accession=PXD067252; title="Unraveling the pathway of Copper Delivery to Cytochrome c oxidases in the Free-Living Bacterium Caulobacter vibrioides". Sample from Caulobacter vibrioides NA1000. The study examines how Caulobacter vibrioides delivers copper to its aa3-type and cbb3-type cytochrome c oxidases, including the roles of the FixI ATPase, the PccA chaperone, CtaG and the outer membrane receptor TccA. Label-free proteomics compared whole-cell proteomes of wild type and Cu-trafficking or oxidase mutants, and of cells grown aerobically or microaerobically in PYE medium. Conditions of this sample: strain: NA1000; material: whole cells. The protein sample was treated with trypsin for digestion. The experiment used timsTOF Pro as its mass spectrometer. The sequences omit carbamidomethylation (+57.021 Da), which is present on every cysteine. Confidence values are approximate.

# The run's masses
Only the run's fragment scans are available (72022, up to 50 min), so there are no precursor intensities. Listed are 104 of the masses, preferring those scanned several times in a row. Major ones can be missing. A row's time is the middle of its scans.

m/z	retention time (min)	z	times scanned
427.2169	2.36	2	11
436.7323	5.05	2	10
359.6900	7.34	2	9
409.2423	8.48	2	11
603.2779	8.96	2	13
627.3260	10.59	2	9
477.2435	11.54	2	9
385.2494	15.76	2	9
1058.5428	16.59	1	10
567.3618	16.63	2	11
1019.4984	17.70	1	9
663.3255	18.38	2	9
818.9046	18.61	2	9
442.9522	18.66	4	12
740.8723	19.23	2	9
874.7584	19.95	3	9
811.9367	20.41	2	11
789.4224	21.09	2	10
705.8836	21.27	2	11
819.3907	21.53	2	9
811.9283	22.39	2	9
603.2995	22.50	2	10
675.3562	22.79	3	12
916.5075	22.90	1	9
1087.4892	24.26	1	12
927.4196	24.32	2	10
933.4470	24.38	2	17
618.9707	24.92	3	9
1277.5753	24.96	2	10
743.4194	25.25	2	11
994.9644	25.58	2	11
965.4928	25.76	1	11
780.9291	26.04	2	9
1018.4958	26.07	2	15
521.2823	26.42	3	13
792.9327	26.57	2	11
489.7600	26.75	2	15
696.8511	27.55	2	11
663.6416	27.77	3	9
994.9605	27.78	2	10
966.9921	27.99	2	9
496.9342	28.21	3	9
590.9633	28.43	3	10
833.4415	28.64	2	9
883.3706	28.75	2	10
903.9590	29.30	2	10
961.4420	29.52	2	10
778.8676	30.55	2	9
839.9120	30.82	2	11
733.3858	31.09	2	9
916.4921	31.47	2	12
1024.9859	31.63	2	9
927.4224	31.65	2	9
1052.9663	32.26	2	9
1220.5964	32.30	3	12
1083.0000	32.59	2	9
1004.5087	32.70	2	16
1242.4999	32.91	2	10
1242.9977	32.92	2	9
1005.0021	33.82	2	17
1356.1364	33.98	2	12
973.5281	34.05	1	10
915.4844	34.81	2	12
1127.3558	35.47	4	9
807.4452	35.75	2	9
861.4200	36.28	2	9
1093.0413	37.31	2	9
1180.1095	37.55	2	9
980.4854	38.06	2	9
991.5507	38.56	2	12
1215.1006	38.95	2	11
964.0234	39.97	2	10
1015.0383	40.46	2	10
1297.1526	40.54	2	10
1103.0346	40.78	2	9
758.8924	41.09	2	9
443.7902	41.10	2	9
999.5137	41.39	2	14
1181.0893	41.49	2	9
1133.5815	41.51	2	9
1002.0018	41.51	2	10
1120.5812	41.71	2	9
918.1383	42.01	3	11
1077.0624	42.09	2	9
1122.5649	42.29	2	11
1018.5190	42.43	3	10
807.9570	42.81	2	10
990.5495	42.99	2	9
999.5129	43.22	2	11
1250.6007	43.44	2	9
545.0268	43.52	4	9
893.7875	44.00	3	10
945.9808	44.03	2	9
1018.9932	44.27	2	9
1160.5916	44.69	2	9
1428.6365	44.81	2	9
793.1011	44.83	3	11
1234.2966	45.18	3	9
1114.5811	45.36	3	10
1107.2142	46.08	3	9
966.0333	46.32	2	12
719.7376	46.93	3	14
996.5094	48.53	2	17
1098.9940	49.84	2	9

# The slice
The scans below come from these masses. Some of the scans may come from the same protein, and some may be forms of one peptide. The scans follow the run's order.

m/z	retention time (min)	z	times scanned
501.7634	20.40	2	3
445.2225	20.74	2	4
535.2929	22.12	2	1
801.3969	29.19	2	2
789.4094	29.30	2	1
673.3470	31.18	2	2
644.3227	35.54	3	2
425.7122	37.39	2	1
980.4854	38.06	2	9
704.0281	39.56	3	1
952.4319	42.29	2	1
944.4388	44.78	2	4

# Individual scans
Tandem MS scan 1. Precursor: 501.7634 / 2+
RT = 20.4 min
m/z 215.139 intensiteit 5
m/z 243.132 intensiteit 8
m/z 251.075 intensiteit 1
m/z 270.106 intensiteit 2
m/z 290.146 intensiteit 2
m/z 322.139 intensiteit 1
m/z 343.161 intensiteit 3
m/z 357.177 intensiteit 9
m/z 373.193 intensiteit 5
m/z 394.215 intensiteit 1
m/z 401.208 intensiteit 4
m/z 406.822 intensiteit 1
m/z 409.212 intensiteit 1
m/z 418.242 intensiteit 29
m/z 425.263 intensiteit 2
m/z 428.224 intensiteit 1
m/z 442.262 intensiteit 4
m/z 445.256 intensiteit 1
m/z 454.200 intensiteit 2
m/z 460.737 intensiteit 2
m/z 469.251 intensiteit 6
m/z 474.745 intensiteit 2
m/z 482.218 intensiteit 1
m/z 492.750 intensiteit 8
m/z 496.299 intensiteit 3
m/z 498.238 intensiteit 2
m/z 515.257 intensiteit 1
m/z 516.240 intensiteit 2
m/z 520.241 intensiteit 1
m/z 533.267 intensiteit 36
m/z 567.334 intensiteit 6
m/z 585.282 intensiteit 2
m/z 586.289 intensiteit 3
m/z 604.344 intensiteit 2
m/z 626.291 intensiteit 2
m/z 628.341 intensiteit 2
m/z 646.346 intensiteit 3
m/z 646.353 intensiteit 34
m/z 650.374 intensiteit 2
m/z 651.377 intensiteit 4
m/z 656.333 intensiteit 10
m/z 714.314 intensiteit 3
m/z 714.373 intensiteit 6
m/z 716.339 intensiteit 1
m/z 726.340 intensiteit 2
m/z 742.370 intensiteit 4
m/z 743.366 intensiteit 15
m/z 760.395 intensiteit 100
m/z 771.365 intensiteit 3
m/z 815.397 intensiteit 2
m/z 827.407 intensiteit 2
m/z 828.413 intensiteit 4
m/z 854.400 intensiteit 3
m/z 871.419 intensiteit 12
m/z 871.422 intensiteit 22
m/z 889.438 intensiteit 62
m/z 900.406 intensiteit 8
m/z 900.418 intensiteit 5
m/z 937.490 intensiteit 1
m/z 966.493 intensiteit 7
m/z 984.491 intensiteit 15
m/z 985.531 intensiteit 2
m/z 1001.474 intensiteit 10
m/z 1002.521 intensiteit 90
Peptide call: LENLDKDR [confident]
Ions assigned: y6 at 760.395, precursor at 1002.521, y7 at 889.438, y4 at 533.267, y5 at 646.353, y3 at 418.242, y7-H2O at 871.422, y6-NH3 at 743.366, b3 at 357.177, b2 at 243.132, a2 at 215.139, b7 at 828.413, internal NLD at 343.161, y2 at 290.146, b5 at 585.282, y4-NH3 at 516.240, y5-H2O at 628.341, y4-H2O at 515.257

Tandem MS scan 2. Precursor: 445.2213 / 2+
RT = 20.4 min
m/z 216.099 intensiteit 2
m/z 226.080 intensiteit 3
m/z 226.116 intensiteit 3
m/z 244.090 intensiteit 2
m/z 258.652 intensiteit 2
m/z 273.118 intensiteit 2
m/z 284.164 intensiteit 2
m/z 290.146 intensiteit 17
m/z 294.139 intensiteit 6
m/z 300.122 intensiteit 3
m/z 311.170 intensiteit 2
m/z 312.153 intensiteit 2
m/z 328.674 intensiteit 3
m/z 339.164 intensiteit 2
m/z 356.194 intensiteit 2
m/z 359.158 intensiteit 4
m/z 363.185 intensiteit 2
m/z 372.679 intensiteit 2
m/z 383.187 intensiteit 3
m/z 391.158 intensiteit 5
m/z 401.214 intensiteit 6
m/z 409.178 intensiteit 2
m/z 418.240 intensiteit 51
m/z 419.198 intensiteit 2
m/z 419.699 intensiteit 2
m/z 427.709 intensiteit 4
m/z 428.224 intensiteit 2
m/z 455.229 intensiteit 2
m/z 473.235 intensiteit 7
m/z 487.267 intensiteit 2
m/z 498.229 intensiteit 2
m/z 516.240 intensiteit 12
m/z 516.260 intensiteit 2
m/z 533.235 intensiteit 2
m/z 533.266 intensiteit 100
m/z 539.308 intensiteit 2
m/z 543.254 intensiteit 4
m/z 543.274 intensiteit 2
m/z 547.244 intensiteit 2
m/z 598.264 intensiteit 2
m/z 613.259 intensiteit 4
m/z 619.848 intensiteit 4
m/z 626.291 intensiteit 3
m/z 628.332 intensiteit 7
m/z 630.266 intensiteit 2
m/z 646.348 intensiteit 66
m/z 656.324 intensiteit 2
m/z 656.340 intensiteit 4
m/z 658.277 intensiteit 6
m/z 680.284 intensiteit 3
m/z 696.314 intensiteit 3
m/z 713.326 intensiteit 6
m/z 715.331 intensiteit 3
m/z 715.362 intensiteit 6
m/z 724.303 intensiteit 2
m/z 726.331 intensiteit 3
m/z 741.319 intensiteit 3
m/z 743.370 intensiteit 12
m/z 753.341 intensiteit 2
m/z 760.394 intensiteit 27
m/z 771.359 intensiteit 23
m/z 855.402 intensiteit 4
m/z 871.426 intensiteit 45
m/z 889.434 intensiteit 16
Against scan 1, the neutral mass is about 113.08 Da lighter. Shared peaks include that scan's y2, y3, y4, y5 and y6. Shifted by that mass: scan 1's b3 to 244.090 (b2 here), b7 to 715.331 (b6 here).
Peptide call: ENLDKDR [confident]
Ions assigned: y4 at 533.266, y5 at 646.348, y3 at 418.240, y6 at 760.394, y2 at 290.146, precursor at 889.434, y6-NH3 at 743.370, y4-NH3 at 516.240, y5-H2O at 628.332, y3-NH3 at 401.214, internal DKD at 359.158, b6 at 715.331, b2-H2O at 226.080, y2-NH3 at 273.118, b3-H2O at 339.164, b2 at 244.090, a2 at 216.099

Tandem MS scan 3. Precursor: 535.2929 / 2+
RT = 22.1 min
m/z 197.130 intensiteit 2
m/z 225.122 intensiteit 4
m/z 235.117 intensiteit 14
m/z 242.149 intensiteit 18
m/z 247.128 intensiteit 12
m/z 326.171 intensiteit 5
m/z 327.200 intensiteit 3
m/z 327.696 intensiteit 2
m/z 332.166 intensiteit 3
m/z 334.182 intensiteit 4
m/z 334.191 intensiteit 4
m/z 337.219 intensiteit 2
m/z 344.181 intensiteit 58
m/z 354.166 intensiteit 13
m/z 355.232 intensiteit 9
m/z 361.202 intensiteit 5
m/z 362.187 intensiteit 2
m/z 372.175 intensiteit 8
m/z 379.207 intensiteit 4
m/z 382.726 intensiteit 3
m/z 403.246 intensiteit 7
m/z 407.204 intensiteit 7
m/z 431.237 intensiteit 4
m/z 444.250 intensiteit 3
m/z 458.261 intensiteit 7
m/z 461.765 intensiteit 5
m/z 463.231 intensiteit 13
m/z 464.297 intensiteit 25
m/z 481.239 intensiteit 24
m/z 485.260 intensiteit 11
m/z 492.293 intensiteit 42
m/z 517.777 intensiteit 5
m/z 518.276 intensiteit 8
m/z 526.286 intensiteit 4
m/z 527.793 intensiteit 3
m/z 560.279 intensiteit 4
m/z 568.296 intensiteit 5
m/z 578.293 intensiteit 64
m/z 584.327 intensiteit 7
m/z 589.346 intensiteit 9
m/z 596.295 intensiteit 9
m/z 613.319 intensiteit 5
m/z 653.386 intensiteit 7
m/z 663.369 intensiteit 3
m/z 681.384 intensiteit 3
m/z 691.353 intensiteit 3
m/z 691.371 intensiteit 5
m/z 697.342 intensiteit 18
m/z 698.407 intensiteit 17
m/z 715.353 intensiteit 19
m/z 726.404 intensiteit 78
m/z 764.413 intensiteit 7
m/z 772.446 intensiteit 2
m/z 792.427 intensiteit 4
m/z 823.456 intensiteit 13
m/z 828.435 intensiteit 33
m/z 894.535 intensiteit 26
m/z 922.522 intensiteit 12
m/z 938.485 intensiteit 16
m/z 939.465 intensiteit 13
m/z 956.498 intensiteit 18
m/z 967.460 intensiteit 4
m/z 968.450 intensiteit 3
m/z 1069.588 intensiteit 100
Peptide call: LQLHPHPVE [confident]
Ions assigned: b6 at 726.404, y5 at 578.293, y3 at 344.181, b4 at 492.293, y7 at 828.435, a8 at 894.535, a4 at 464.297, y4 at 481.239, y6 at 715.353, y6-H2O at 697.342, y8 at 956.498, b2 at 242.149, a6 at 698.407, y8-H2O at 938.485, internal HP at 235.117, b7 at 823.456, y8-NH3 at 939.465, y4-H2O at 463.231, y2 at 247.128, b8 at 922.522, internal LHPH at 485.260, b5 at 589.346, b3 at 355.232, internal HPH at 372.175, b8++ at 461.765, y3-H2O at 326.171, b2-NH3 at 225.122, internal PHPV at 431.237, precursor-H2O++ at 526.286, internal QLH at 379.207, y5-H2O at 560.279, internal PV at 197.130, b3-H2O at 337.219

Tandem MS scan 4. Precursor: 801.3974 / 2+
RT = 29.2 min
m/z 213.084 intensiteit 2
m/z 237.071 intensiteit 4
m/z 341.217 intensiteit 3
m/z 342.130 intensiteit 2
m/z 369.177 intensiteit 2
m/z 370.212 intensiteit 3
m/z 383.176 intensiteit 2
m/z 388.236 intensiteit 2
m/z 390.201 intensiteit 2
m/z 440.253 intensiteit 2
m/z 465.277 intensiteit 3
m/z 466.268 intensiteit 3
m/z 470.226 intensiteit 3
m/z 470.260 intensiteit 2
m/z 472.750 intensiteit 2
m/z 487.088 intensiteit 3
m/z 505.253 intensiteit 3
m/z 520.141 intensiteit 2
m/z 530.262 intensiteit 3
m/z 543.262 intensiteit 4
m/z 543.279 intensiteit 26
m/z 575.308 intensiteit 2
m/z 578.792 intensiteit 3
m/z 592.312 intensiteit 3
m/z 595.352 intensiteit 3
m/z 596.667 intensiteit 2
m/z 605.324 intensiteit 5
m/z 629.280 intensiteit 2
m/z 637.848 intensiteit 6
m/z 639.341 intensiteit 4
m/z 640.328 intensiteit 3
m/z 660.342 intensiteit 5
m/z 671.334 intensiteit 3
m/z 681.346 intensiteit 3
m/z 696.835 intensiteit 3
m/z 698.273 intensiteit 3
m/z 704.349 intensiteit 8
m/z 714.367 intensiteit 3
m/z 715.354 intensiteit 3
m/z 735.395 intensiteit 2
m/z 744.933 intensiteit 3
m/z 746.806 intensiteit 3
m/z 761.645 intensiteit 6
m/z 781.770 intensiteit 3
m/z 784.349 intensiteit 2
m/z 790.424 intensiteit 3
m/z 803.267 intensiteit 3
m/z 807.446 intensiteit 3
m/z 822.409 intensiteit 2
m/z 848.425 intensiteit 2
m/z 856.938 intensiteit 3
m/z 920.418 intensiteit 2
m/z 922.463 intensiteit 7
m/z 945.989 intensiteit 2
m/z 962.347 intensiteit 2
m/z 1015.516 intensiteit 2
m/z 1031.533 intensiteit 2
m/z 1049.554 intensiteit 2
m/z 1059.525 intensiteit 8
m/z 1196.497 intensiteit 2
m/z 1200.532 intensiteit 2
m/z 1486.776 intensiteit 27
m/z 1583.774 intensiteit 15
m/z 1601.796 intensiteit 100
Peptide call: DPDLRPLDHPPATTG [confident]
Ions assigned: precursor at 1601.796, y14 at 1486.776, y6 at 543.279, b9 at 1059.525, b13-H2O++ at 704.349, b8 at 922.463, y12++ at 637.848, b10++ at 578.792, b7 at 807.446, b9++ at 530.262, b7-NH3 at 790.424, b2 at 213.084, a9 at 1031.533

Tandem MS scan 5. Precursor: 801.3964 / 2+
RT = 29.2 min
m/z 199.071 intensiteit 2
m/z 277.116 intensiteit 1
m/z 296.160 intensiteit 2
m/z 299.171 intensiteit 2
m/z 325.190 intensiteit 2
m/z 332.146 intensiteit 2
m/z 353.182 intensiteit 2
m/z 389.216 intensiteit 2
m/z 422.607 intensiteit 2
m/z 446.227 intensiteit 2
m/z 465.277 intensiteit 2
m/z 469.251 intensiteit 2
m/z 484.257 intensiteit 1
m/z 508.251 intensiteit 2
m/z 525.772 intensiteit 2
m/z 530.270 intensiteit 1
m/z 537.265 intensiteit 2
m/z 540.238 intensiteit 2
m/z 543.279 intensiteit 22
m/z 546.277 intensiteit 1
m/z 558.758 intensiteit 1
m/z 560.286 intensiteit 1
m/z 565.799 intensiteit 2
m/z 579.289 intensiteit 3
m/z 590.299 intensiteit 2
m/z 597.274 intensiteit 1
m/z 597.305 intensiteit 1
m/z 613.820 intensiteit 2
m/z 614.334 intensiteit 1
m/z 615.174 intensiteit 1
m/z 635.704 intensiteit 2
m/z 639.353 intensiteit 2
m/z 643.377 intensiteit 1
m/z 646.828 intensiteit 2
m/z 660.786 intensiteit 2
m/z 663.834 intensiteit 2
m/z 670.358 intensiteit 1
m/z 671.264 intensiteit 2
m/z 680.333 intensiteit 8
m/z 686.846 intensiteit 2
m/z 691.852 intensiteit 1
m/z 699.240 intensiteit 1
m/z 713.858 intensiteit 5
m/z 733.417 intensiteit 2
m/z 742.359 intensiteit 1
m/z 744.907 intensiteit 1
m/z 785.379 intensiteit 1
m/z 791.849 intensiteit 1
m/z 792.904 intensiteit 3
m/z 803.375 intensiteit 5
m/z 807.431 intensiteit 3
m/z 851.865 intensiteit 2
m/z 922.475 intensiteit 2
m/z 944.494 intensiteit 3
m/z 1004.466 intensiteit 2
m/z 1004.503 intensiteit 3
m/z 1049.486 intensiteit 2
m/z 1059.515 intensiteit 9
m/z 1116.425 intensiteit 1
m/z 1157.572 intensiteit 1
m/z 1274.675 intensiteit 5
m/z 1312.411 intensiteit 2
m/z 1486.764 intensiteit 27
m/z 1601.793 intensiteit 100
The same precursor as scan 4 and at about the same time. The peaks in common include scan 4's b7, b8, b9, b9++, y6 and y14.
Peptide call: DPDLRPLDHPPATTG [confident]
Ions assigned: precursor at 1601.793, y14 at 1486.764, y6 at 543.279, b9 at 1059.515, y7 at 680.333, y12 at 1274.675, b5-H2O at 579.289, b7 at 807.431, y5 at 446.227, y13-NH3++ at 686.846, b8 at 922.475, b5 at 597.305, b9++ at 530.270, internal PLDHP at 560.286

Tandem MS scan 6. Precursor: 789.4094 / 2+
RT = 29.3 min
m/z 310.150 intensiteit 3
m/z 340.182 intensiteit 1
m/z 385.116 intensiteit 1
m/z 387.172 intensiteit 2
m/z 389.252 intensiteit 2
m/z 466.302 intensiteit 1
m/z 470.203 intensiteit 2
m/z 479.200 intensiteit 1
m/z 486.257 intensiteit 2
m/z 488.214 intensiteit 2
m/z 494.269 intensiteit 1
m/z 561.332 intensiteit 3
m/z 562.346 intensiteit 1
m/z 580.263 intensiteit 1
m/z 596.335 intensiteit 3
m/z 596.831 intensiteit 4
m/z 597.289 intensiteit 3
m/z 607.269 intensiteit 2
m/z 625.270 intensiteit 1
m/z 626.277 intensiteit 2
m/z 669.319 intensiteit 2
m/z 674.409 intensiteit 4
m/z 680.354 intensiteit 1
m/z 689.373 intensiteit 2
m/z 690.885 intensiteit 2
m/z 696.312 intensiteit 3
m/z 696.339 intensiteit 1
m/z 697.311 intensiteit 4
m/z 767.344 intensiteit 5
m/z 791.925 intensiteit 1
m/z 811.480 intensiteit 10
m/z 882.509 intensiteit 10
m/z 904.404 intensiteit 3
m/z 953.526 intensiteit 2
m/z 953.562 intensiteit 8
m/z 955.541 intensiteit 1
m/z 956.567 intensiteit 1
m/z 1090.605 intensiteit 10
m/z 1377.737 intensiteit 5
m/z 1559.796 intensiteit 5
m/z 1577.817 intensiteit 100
Peptide call: AEWTHAAHLTATLR [confident]
Ions assigned: precursor at 1577.817, y8 at 882.509, y7 at 811.480, y10 at 1090.605, y9 at 953.562, b7 at 767.344, y12 at 1377.737, y6 at 674.409, y11++ M+1 at 596.831, y11++ at 596.335, b8 at 904.404, b6 at 696.312, y5 at 561.332, internal THA at 310.150, y12++ at 689.373, b4 at 488.214, b3 at 387.172, b4-H2O at 470.203, b5-H2O at 607.269, y3 at 389.252, b5 at 625.270, y12-H2O++ at 680.354

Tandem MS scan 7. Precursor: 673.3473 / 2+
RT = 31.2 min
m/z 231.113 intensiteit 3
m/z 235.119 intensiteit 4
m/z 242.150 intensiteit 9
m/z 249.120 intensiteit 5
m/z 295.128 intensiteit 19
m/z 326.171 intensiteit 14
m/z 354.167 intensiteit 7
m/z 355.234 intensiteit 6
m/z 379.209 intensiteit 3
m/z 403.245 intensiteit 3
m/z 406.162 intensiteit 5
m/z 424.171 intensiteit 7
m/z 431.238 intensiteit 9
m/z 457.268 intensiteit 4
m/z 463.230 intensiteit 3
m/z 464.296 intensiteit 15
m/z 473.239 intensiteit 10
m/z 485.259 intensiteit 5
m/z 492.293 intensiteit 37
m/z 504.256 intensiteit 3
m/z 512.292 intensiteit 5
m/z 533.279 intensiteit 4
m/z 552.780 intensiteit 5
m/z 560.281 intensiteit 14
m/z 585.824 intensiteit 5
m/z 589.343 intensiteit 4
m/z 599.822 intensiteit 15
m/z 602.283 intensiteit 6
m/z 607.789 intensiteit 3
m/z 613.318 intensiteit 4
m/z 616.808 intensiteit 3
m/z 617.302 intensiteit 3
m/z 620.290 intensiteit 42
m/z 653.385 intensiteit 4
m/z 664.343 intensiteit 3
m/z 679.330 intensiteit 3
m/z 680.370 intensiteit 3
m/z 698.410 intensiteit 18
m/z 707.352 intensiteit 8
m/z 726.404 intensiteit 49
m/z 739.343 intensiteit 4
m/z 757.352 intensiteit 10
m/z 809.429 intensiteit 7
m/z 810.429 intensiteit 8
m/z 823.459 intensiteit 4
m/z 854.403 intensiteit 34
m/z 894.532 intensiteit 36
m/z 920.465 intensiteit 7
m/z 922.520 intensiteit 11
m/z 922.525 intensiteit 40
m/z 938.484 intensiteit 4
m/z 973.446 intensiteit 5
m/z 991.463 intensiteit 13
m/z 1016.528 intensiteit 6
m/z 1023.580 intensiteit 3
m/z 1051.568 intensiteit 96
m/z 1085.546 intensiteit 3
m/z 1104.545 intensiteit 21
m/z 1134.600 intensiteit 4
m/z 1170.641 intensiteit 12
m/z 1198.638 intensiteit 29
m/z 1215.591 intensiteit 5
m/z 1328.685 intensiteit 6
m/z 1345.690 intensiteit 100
Compared with scan 3, the neutral mass is about 276.11 Da heavier. Recurring here: that scan's b2, b3, b4, b5, b6, b7 and b8. Shifted by that mass, divided by the ion's charge: scan 3's b8++ to 599.822 (b10++ here), y3 to 620.290 (y5 here), y4 to 757.352 (y6 here), y5 to 854.403 (y7 here), y6 to 991.463 (y8 here).
Peptide call: LQLHPHPVEFE [confident]
Ions assigned: precursor at 1345.690, b9 at 1051.568, b6 at 726.404, y5 at 620.290, b8 at 922.525, b4 at 492.293, a8 at 894.532, y7 at 854.403, b10 at 1198.638, y9 at 1104.545, y2 at 295.128, a6 at 698.410, b10++ at 599.822, a4 at 464.296, internal PHPVE at 560.281, internal PVE at 326.171, y8 at 991.463, a10 at 1170.641, internal PVEF at 473.239, y6 at 757.352, b2 at 242.150, internal PHPV at 431.238, internal PHPVEF at 707.352, y3 at 424.171, b3 at 355.234, y5-H2O at 602.283, y3-H2O at 406.162, internal LHPH at 485.259, y9++ at 552.780, y8-H2O at 973.446, y6-H2O at 739.343, b5 at 589.343, b7 at 823.459, internal HP at 235.119, internal QLH at 379.209, internal HPVE at 463.230, precursor-H2O++ at 664.343, y10++ at 616.808

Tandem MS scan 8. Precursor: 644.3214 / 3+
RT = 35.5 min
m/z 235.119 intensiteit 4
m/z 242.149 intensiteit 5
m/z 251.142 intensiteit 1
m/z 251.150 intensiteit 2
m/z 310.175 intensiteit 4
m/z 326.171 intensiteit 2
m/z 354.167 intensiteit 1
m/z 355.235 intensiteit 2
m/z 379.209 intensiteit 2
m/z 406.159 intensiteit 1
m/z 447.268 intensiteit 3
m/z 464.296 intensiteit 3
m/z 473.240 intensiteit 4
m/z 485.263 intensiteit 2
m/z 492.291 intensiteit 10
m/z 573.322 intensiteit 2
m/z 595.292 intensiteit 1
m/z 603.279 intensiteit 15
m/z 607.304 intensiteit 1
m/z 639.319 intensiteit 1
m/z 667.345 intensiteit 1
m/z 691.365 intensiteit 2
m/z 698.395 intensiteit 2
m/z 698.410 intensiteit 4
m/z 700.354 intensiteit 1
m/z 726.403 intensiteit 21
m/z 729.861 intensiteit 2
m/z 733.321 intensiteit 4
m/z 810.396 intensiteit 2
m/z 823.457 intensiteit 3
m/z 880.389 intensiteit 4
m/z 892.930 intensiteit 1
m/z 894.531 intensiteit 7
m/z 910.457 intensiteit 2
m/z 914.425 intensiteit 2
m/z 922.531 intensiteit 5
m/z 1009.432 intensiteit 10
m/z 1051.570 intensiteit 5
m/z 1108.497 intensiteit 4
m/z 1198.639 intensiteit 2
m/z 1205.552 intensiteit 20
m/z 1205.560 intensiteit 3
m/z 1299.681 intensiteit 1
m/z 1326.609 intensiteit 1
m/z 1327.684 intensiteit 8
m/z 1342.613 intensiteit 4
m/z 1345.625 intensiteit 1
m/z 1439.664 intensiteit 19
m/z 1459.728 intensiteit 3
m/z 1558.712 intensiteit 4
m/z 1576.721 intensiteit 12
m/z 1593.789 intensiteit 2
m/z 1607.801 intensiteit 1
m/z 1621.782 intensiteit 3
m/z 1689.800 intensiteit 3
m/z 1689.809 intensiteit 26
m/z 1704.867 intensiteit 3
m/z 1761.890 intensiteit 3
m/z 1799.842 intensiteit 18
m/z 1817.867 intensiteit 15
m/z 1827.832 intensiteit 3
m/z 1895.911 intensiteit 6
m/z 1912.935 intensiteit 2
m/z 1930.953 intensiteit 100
Compared with scan 7, the neutral mass is about 585.26 Da heavier. Shared peaks include scan 7's b2, b3, b4, b6, b7, b8, b9 and b10. Shifted by that mass: scan 7's y2 to 880.389 (y6 here), y3 to 1009.432 (y7 here), y5 to 1205.552 (y9 here), y6 to 1342.613 (y10 here), y7 to 1439.664 (y11 here).
Peptide call: LQLHPHPVEFEMYYK [confident]
Ions assigned: precursor at 1930.953, y13 at 1689.809, b6 at 726.403, y9 at 1205.552, y11 at 1439.664, y14-H2O at 1799.842, y9++ at 603.279, y14 at 1817.867, y12 at 1576.721, y7 at 1009.432, b4 at 492.291, b11 at 1327.684, a8 at 894.531, b9 at 1051.570, b2 at 242.149, b8 at 922.531, internal HP at 235.119, y5 at 733.321, y3 at 473.240, y10 at 1342.613, y12-H2O at 1558.712, y8 at 1108.497, y6 at 880.389, a6 at 698.410, y2 at 310.175, b7 at 823.457, a4 at 464.296, b13 at 1621.782, b12++ at 729.861, b10 at 1198.639, internal QLH at 379.209, internal LH at 251.150, internal PVE at 326.171, internal LHPH at 485.263, b3 at 355.235, a13 at 1593.789, b14++ at 892.930, a11 at 1299.681, internal EFE at 406.159
Probably mixed in: IGGPFQLTDMNGKPVTEK/3 at m/z 644.67, with y5 at 573.322, y14 at 1607.801, y15 at 1704.867, y16 at 1761.890

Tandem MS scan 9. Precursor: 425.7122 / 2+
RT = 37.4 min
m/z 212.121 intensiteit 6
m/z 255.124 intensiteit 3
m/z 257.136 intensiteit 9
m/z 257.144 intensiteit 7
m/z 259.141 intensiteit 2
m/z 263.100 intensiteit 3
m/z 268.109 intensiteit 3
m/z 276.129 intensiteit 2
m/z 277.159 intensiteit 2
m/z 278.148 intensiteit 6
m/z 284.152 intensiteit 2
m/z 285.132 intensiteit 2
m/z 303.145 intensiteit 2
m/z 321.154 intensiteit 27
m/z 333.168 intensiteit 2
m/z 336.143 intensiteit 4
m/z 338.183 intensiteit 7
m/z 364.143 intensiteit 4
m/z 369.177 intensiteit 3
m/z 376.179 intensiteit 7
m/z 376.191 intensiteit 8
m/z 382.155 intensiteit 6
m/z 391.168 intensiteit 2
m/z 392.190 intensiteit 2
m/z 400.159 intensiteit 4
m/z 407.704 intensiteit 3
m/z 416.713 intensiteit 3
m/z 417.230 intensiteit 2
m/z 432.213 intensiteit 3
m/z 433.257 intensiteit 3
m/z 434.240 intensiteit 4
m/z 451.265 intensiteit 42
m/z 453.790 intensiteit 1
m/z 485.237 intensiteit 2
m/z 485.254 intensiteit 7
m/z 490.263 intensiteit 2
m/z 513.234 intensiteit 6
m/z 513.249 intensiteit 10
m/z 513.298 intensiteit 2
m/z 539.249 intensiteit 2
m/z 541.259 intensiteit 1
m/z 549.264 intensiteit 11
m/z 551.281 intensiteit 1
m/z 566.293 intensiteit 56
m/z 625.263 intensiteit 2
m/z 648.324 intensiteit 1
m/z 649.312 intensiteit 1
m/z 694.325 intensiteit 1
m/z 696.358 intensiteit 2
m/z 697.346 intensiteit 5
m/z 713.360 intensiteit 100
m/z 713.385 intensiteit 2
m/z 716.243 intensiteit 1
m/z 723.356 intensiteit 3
Peptide call: unassigned

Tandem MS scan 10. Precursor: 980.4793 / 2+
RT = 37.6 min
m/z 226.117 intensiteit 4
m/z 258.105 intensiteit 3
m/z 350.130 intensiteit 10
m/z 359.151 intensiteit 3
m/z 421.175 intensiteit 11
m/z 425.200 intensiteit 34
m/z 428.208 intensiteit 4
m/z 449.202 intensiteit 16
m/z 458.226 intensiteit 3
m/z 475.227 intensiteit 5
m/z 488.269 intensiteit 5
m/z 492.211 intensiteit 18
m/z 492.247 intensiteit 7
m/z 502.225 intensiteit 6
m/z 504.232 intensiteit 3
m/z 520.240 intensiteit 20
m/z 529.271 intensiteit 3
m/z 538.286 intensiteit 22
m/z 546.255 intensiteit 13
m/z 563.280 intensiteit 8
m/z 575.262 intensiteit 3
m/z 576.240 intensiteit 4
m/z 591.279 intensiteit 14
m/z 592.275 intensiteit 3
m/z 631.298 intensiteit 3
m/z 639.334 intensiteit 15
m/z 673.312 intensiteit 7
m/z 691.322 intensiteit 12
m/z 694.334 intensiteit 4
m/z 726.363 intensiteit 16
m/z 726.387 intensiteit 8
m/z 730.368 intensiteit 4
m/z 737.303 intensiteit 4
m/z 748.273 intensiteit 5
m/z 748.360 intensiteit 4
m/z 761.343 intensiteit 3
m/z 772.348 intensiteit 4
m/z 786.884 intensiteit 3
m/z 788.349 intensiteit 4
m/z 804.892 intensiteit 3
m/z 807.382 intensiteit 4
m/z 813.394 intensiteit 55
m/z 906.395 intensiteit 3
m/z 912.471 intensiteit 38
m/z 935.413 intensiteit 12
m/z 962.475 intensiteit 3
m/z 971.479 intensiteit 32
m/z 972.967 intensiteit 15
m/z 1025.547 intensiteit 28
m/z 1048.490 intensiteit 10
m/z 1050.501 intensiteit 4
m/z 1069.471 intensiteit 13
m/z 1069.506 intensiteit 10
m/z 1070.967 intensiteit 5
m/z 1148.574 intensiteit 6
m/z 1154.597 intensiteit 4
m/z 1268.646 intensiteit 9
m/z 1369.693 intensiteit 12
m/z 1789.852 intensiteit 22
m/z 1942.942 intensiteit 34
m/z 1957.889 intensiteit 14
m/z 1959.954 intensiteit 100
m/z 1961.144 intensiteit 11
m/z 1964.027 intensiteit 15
Peptide call: VAYDAATNELVSSTIDYK [confident]
Ions assigned: precursor at 1959.954, y7 at 813.394, y8 at 912.471, y3 at 425.200, precursor-H2O++ at 971.479, y9 at 1025.547, y16 at 1789.852, y4 at 538.286, b5 at 520.240, y6 at 726.363, b4 at 449.202, y5 at 639.334, b6 at 591.279, b9 at 935.413, y12 at 1369.693, internal AYDA at 421.175, b10 at 1048.490, y11 at 1268.646, a6 at 563.280, a5 at 492.247, b5-H2O at 502.225, b8-H2O at 788.349, y10 at 1154.597, y15-H2O++ at 804.892, internal TNEL at 458.226

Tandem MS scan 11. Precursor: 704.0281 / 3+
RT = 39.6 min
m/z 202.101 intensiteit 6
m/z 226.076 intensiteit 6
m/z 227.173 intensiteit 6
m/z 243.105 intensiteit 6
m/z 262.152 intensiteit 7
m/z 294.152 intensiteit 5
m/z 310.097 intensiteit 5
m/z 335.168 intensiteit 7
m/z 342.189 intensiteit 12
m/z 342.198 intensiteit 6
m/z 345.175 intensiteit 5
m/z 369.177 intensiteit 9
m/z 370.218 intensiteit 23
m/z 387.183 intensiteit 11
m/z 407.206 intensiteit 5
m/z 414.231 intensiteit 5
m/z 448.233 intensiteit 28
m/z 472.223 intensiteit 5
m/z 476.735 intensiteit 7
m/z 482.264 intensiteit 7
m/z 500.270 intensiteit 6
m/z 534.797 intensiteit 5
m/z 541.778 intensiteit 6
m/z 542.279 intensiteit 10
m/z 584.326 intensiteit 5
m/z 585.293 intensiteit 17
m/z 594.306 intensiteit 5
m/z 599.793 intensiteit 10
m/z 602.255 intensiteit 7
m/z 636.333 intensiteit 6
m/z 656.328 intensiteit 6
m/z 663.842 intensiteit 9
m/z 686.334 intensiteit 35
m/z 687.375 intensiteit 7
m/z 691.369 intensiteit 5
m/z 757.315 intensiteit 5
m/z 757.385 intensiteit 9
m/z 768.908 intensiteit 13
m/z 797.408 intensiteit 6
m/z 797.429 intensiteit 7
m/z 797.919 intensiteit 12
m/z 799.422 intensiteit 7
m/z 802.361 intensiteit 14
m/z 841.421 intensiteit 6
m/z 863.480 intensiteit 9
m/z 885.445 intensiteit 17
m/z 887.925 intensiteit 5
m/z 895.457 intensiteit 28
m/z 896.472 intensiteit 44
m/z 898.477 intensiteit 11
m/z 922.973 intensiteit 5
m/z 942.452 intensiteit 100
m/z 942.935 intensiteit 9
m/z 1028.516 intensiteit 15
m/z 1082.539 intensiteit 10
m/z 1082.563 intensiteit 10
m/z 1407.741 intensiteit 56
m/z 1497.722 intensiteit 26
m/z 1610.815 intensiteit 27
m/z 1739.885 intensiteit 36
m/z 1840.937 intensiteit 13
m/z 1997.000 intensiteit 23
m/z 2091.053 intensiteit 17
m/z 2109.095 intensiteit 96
Peptide call: LLDSALGDKDWPLTHWSR [confident]
Ions assigned: y16++ at 942.452, b13-NH3 at 1407.741, y7 at 896.472, y5 at 686.334, y3 at 448.233, y13 at 1610.815, y12 at 1497.722, y17 at 1997.000, y4 at 585.293, b10 at 1028.516, y8 at 1082.563, b5-H2O at 482.264, y2 at 262.152, y6 at 799.422, y8++ at 541.778, y13-NH3++ at 797.408, b12++ at 656.328, b5 at 500.270, y14++ at 841.421, b3 at 342.198, b2 at 227.173, internal LGDK at 414.231

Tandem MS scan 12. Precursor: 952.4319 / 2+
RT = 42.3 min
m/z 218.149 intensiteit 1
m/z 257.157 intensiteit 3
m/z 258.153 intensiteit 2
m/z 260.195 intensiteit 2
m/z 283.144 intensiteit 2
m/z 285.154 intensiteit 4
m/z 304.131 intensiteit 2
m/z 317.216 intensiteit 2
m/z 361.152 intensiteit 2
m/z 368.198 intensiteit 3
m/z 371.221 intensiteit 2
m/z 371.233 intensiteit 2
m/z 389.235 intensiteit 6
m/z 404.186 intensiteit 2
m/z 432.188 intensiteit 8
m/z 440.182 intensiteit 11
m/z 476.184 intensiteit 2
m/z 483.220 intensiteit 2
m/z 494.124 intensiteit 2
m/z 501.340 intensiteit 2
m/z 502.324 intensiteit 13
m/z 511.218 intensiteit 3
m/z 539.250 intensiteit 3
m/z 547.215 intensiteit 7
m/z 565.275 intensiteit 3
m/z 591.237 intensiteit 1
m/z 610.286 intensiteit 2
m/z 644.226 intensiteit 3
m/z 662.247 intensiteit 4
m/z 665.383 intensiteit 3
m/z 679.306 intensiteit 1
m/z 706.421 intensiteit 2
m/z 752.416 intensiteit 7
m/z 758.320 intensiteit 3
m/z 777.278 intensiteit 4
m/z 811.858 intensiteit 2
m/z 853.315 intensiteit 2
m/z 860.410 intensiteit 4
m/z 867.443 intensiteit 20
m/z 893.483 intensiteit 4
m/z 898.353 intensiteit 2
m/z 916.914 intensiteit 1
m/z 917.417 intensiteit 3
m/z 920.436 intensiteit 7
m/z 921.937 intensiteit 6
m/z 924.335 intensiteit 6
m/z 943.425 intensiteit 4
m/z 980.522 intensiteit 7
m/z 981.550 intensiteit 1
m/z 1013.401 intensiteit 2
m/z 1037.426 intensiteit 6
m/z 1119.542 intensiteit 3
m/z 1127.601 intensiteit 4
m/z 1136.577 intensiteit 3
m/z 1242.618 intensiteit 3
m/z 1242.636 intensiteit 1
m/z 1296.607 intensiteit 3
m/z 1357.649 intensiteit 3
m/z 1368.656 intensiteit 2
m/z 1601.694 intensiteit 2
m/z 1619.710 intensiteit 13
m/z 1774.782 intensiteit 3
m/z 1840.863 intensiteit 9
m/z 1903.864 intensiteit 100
Peptide call: AGGVM(+15.99)DDDFIDSYIELK [confident]
Ions assigned: precursor at 1903.864, y7 at 867.443, y13 at 1619.710, y4 at 502.324, b5 at 432.188, y8 at 980.522, b6 at 547.215, precursor-CH4SO++ at 920.436, y6 at 752.416, y3 at 389.235, b10 at 1037.426, b9 at 924.335, b8 at 777.278, precursor-H2O++ at 943.425, b4 at 285.154, b7 at 662.247, y9 at 1127.601, y10 at 1242.618, b7-H2O at 644.226, y11 at 1357.649, y5 at 665.383, y16++ M+1 at 917.417, internal GGVM(+15.99) at 361.152, y2 at 260.195, y3-H2O at 371.233, internal GVM(+15.99) at 304.131, y13-H2O at 1601.694, b6-CH4SO at 483.220, y16++ at 916.914

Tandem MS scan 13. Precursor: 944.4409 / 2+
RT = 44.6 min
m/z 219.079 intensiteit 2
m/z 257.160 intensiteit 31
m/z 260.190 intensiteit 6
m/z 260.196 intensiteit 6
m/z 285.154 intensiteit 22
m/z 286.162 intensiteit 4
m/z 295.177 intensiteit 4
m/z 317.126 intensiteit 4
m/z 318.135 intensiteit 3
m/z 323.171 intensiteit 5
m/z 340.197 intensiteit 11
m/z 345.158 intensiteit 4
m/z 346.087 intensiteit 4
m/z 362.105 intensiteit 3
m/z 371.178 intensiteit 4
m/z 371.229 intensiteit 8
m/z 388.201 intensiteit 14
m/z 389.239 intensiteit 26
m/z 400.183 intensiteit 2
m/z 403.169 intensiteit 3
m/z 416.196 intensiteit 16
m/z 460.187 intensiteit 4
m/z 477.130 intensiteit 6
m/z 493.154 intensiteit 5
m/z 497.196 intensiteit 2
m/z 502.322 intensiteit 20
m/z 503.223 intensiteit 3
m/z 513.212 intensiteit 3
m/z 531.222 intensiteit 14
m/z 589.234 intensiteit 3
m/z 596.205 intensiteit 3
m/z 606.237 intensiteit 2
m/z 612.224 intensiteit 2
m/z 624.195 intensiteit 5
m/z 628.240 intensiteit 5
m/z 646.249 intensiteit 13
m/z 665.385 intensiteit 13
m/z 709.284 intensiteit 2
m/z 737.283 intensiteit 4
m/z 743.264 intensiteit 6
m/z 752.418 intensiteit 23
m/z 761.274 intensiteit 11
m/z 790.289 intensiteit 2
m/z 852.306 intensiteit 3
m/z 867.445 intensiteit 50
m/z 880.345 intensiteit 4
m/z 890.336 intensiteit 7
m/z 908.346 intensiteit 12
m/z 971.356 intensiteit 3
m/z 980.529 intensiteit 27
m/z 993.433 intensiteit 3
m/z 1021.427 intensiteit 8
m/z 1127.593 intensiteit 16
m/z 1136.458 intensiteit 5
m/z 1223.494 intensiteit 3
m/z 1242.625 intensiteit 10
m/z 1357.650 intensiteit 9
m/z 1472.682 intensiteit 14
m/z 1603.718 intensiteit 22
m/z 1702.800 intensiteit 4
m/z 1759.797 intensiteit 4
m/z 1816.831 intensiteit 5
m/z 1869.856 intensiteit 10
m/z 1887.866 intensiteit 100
Compared with scan 12, the neutral mass is about 15.98 Da lighter. Shared peaks include that scan's y4, y5, y6, y7, y8, y9, y10 and y11. Moved by the same mass: scan 12's b5 to 416.196, b6 to 531.222, b9 to 908.346, b10 to 1021.427, y13 to 1603.718.
Peptide call: AGGVMDDDFIDSYIELK [confident]
Ions assigned: precursor at 1887.866, y7 at 867.445, a4 at 257.160, y8 at 980.529, y3 at 389.239, y6 at 752.418, y13 at 1603.718, b4 at 285.154, y4 at 502.322, b5 at 416.196, y9 at 1127.593, a5 at 388.201, y12 at 1472.682, b6 at 531.222, y5 at 665.385, b7 at 646.249, b9 at 908.346, b8 at 761.274, y10 at 1242.625, y11 at 1357.650, y3-H2O at 371.229, b10 at 1021.427, b9-H2O at 890.336, b8-H2O at 743.264, y2 at 260.196, internal MDDD at 477.130, y16 at 1816.831, b11 at 1136.458, internal DDDF at 493.154, b7-H2O at 628.240, y15 at 1759.797, a9 at 880.345, y14 at 1702.800, internal DDD at 346.087, internal GGVM at 345.158, b12 at 1223.494, b6-H2O at 513.212, a10 at 993.433

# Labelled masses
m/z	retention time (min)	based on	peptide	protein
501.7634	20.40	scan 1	LENLDKDR	glnA
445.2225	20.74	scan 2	ENLDKDR	glnA
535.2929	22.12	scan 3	LQLHPHPVE	glnA
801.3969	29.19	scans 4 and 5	DPDLRPLDHPPATTG	Uncharacterized protein (A0A0H3CC33)
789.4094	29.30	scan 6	AEWTHAAHLTATLR	Uncharacterized protein (A0A0H3CC33)
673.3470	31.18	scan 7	LQLHPHPVEFE	glnA
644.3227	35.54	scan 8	LQLHPHPVEFEMYYK	glnA
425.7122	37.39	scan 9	unassigned	-
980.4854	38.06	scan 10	VAYDAATNELVSSTIDYK	flgE
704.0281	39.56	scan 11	LLDSALGDKDWPLTHWSR	Uncharacterized protein (A0A0H3CC33)
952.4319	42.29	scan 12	AGGVM(+15.99)DDDFIDSYIELK	glnA
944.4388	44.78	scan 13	AGGVMDDDFIDSYIELK	glnA

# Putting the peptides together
- Scans 1, 2, 3, 7, 8, 12 and 13: 6 peptides of Glutamine synthetase (glnA, A0A0H3C9D7). These scans cover residues 419-426, 431-447 and 454-468 of its 469 residues.
- Scans 4, 5, 6 and 11: 3 peptides of Uncharacterized protein (CCNA_03005, A0A0H3CC33). These scans cover residues 24-37, 103-120 and 134-148 of its 148 residues.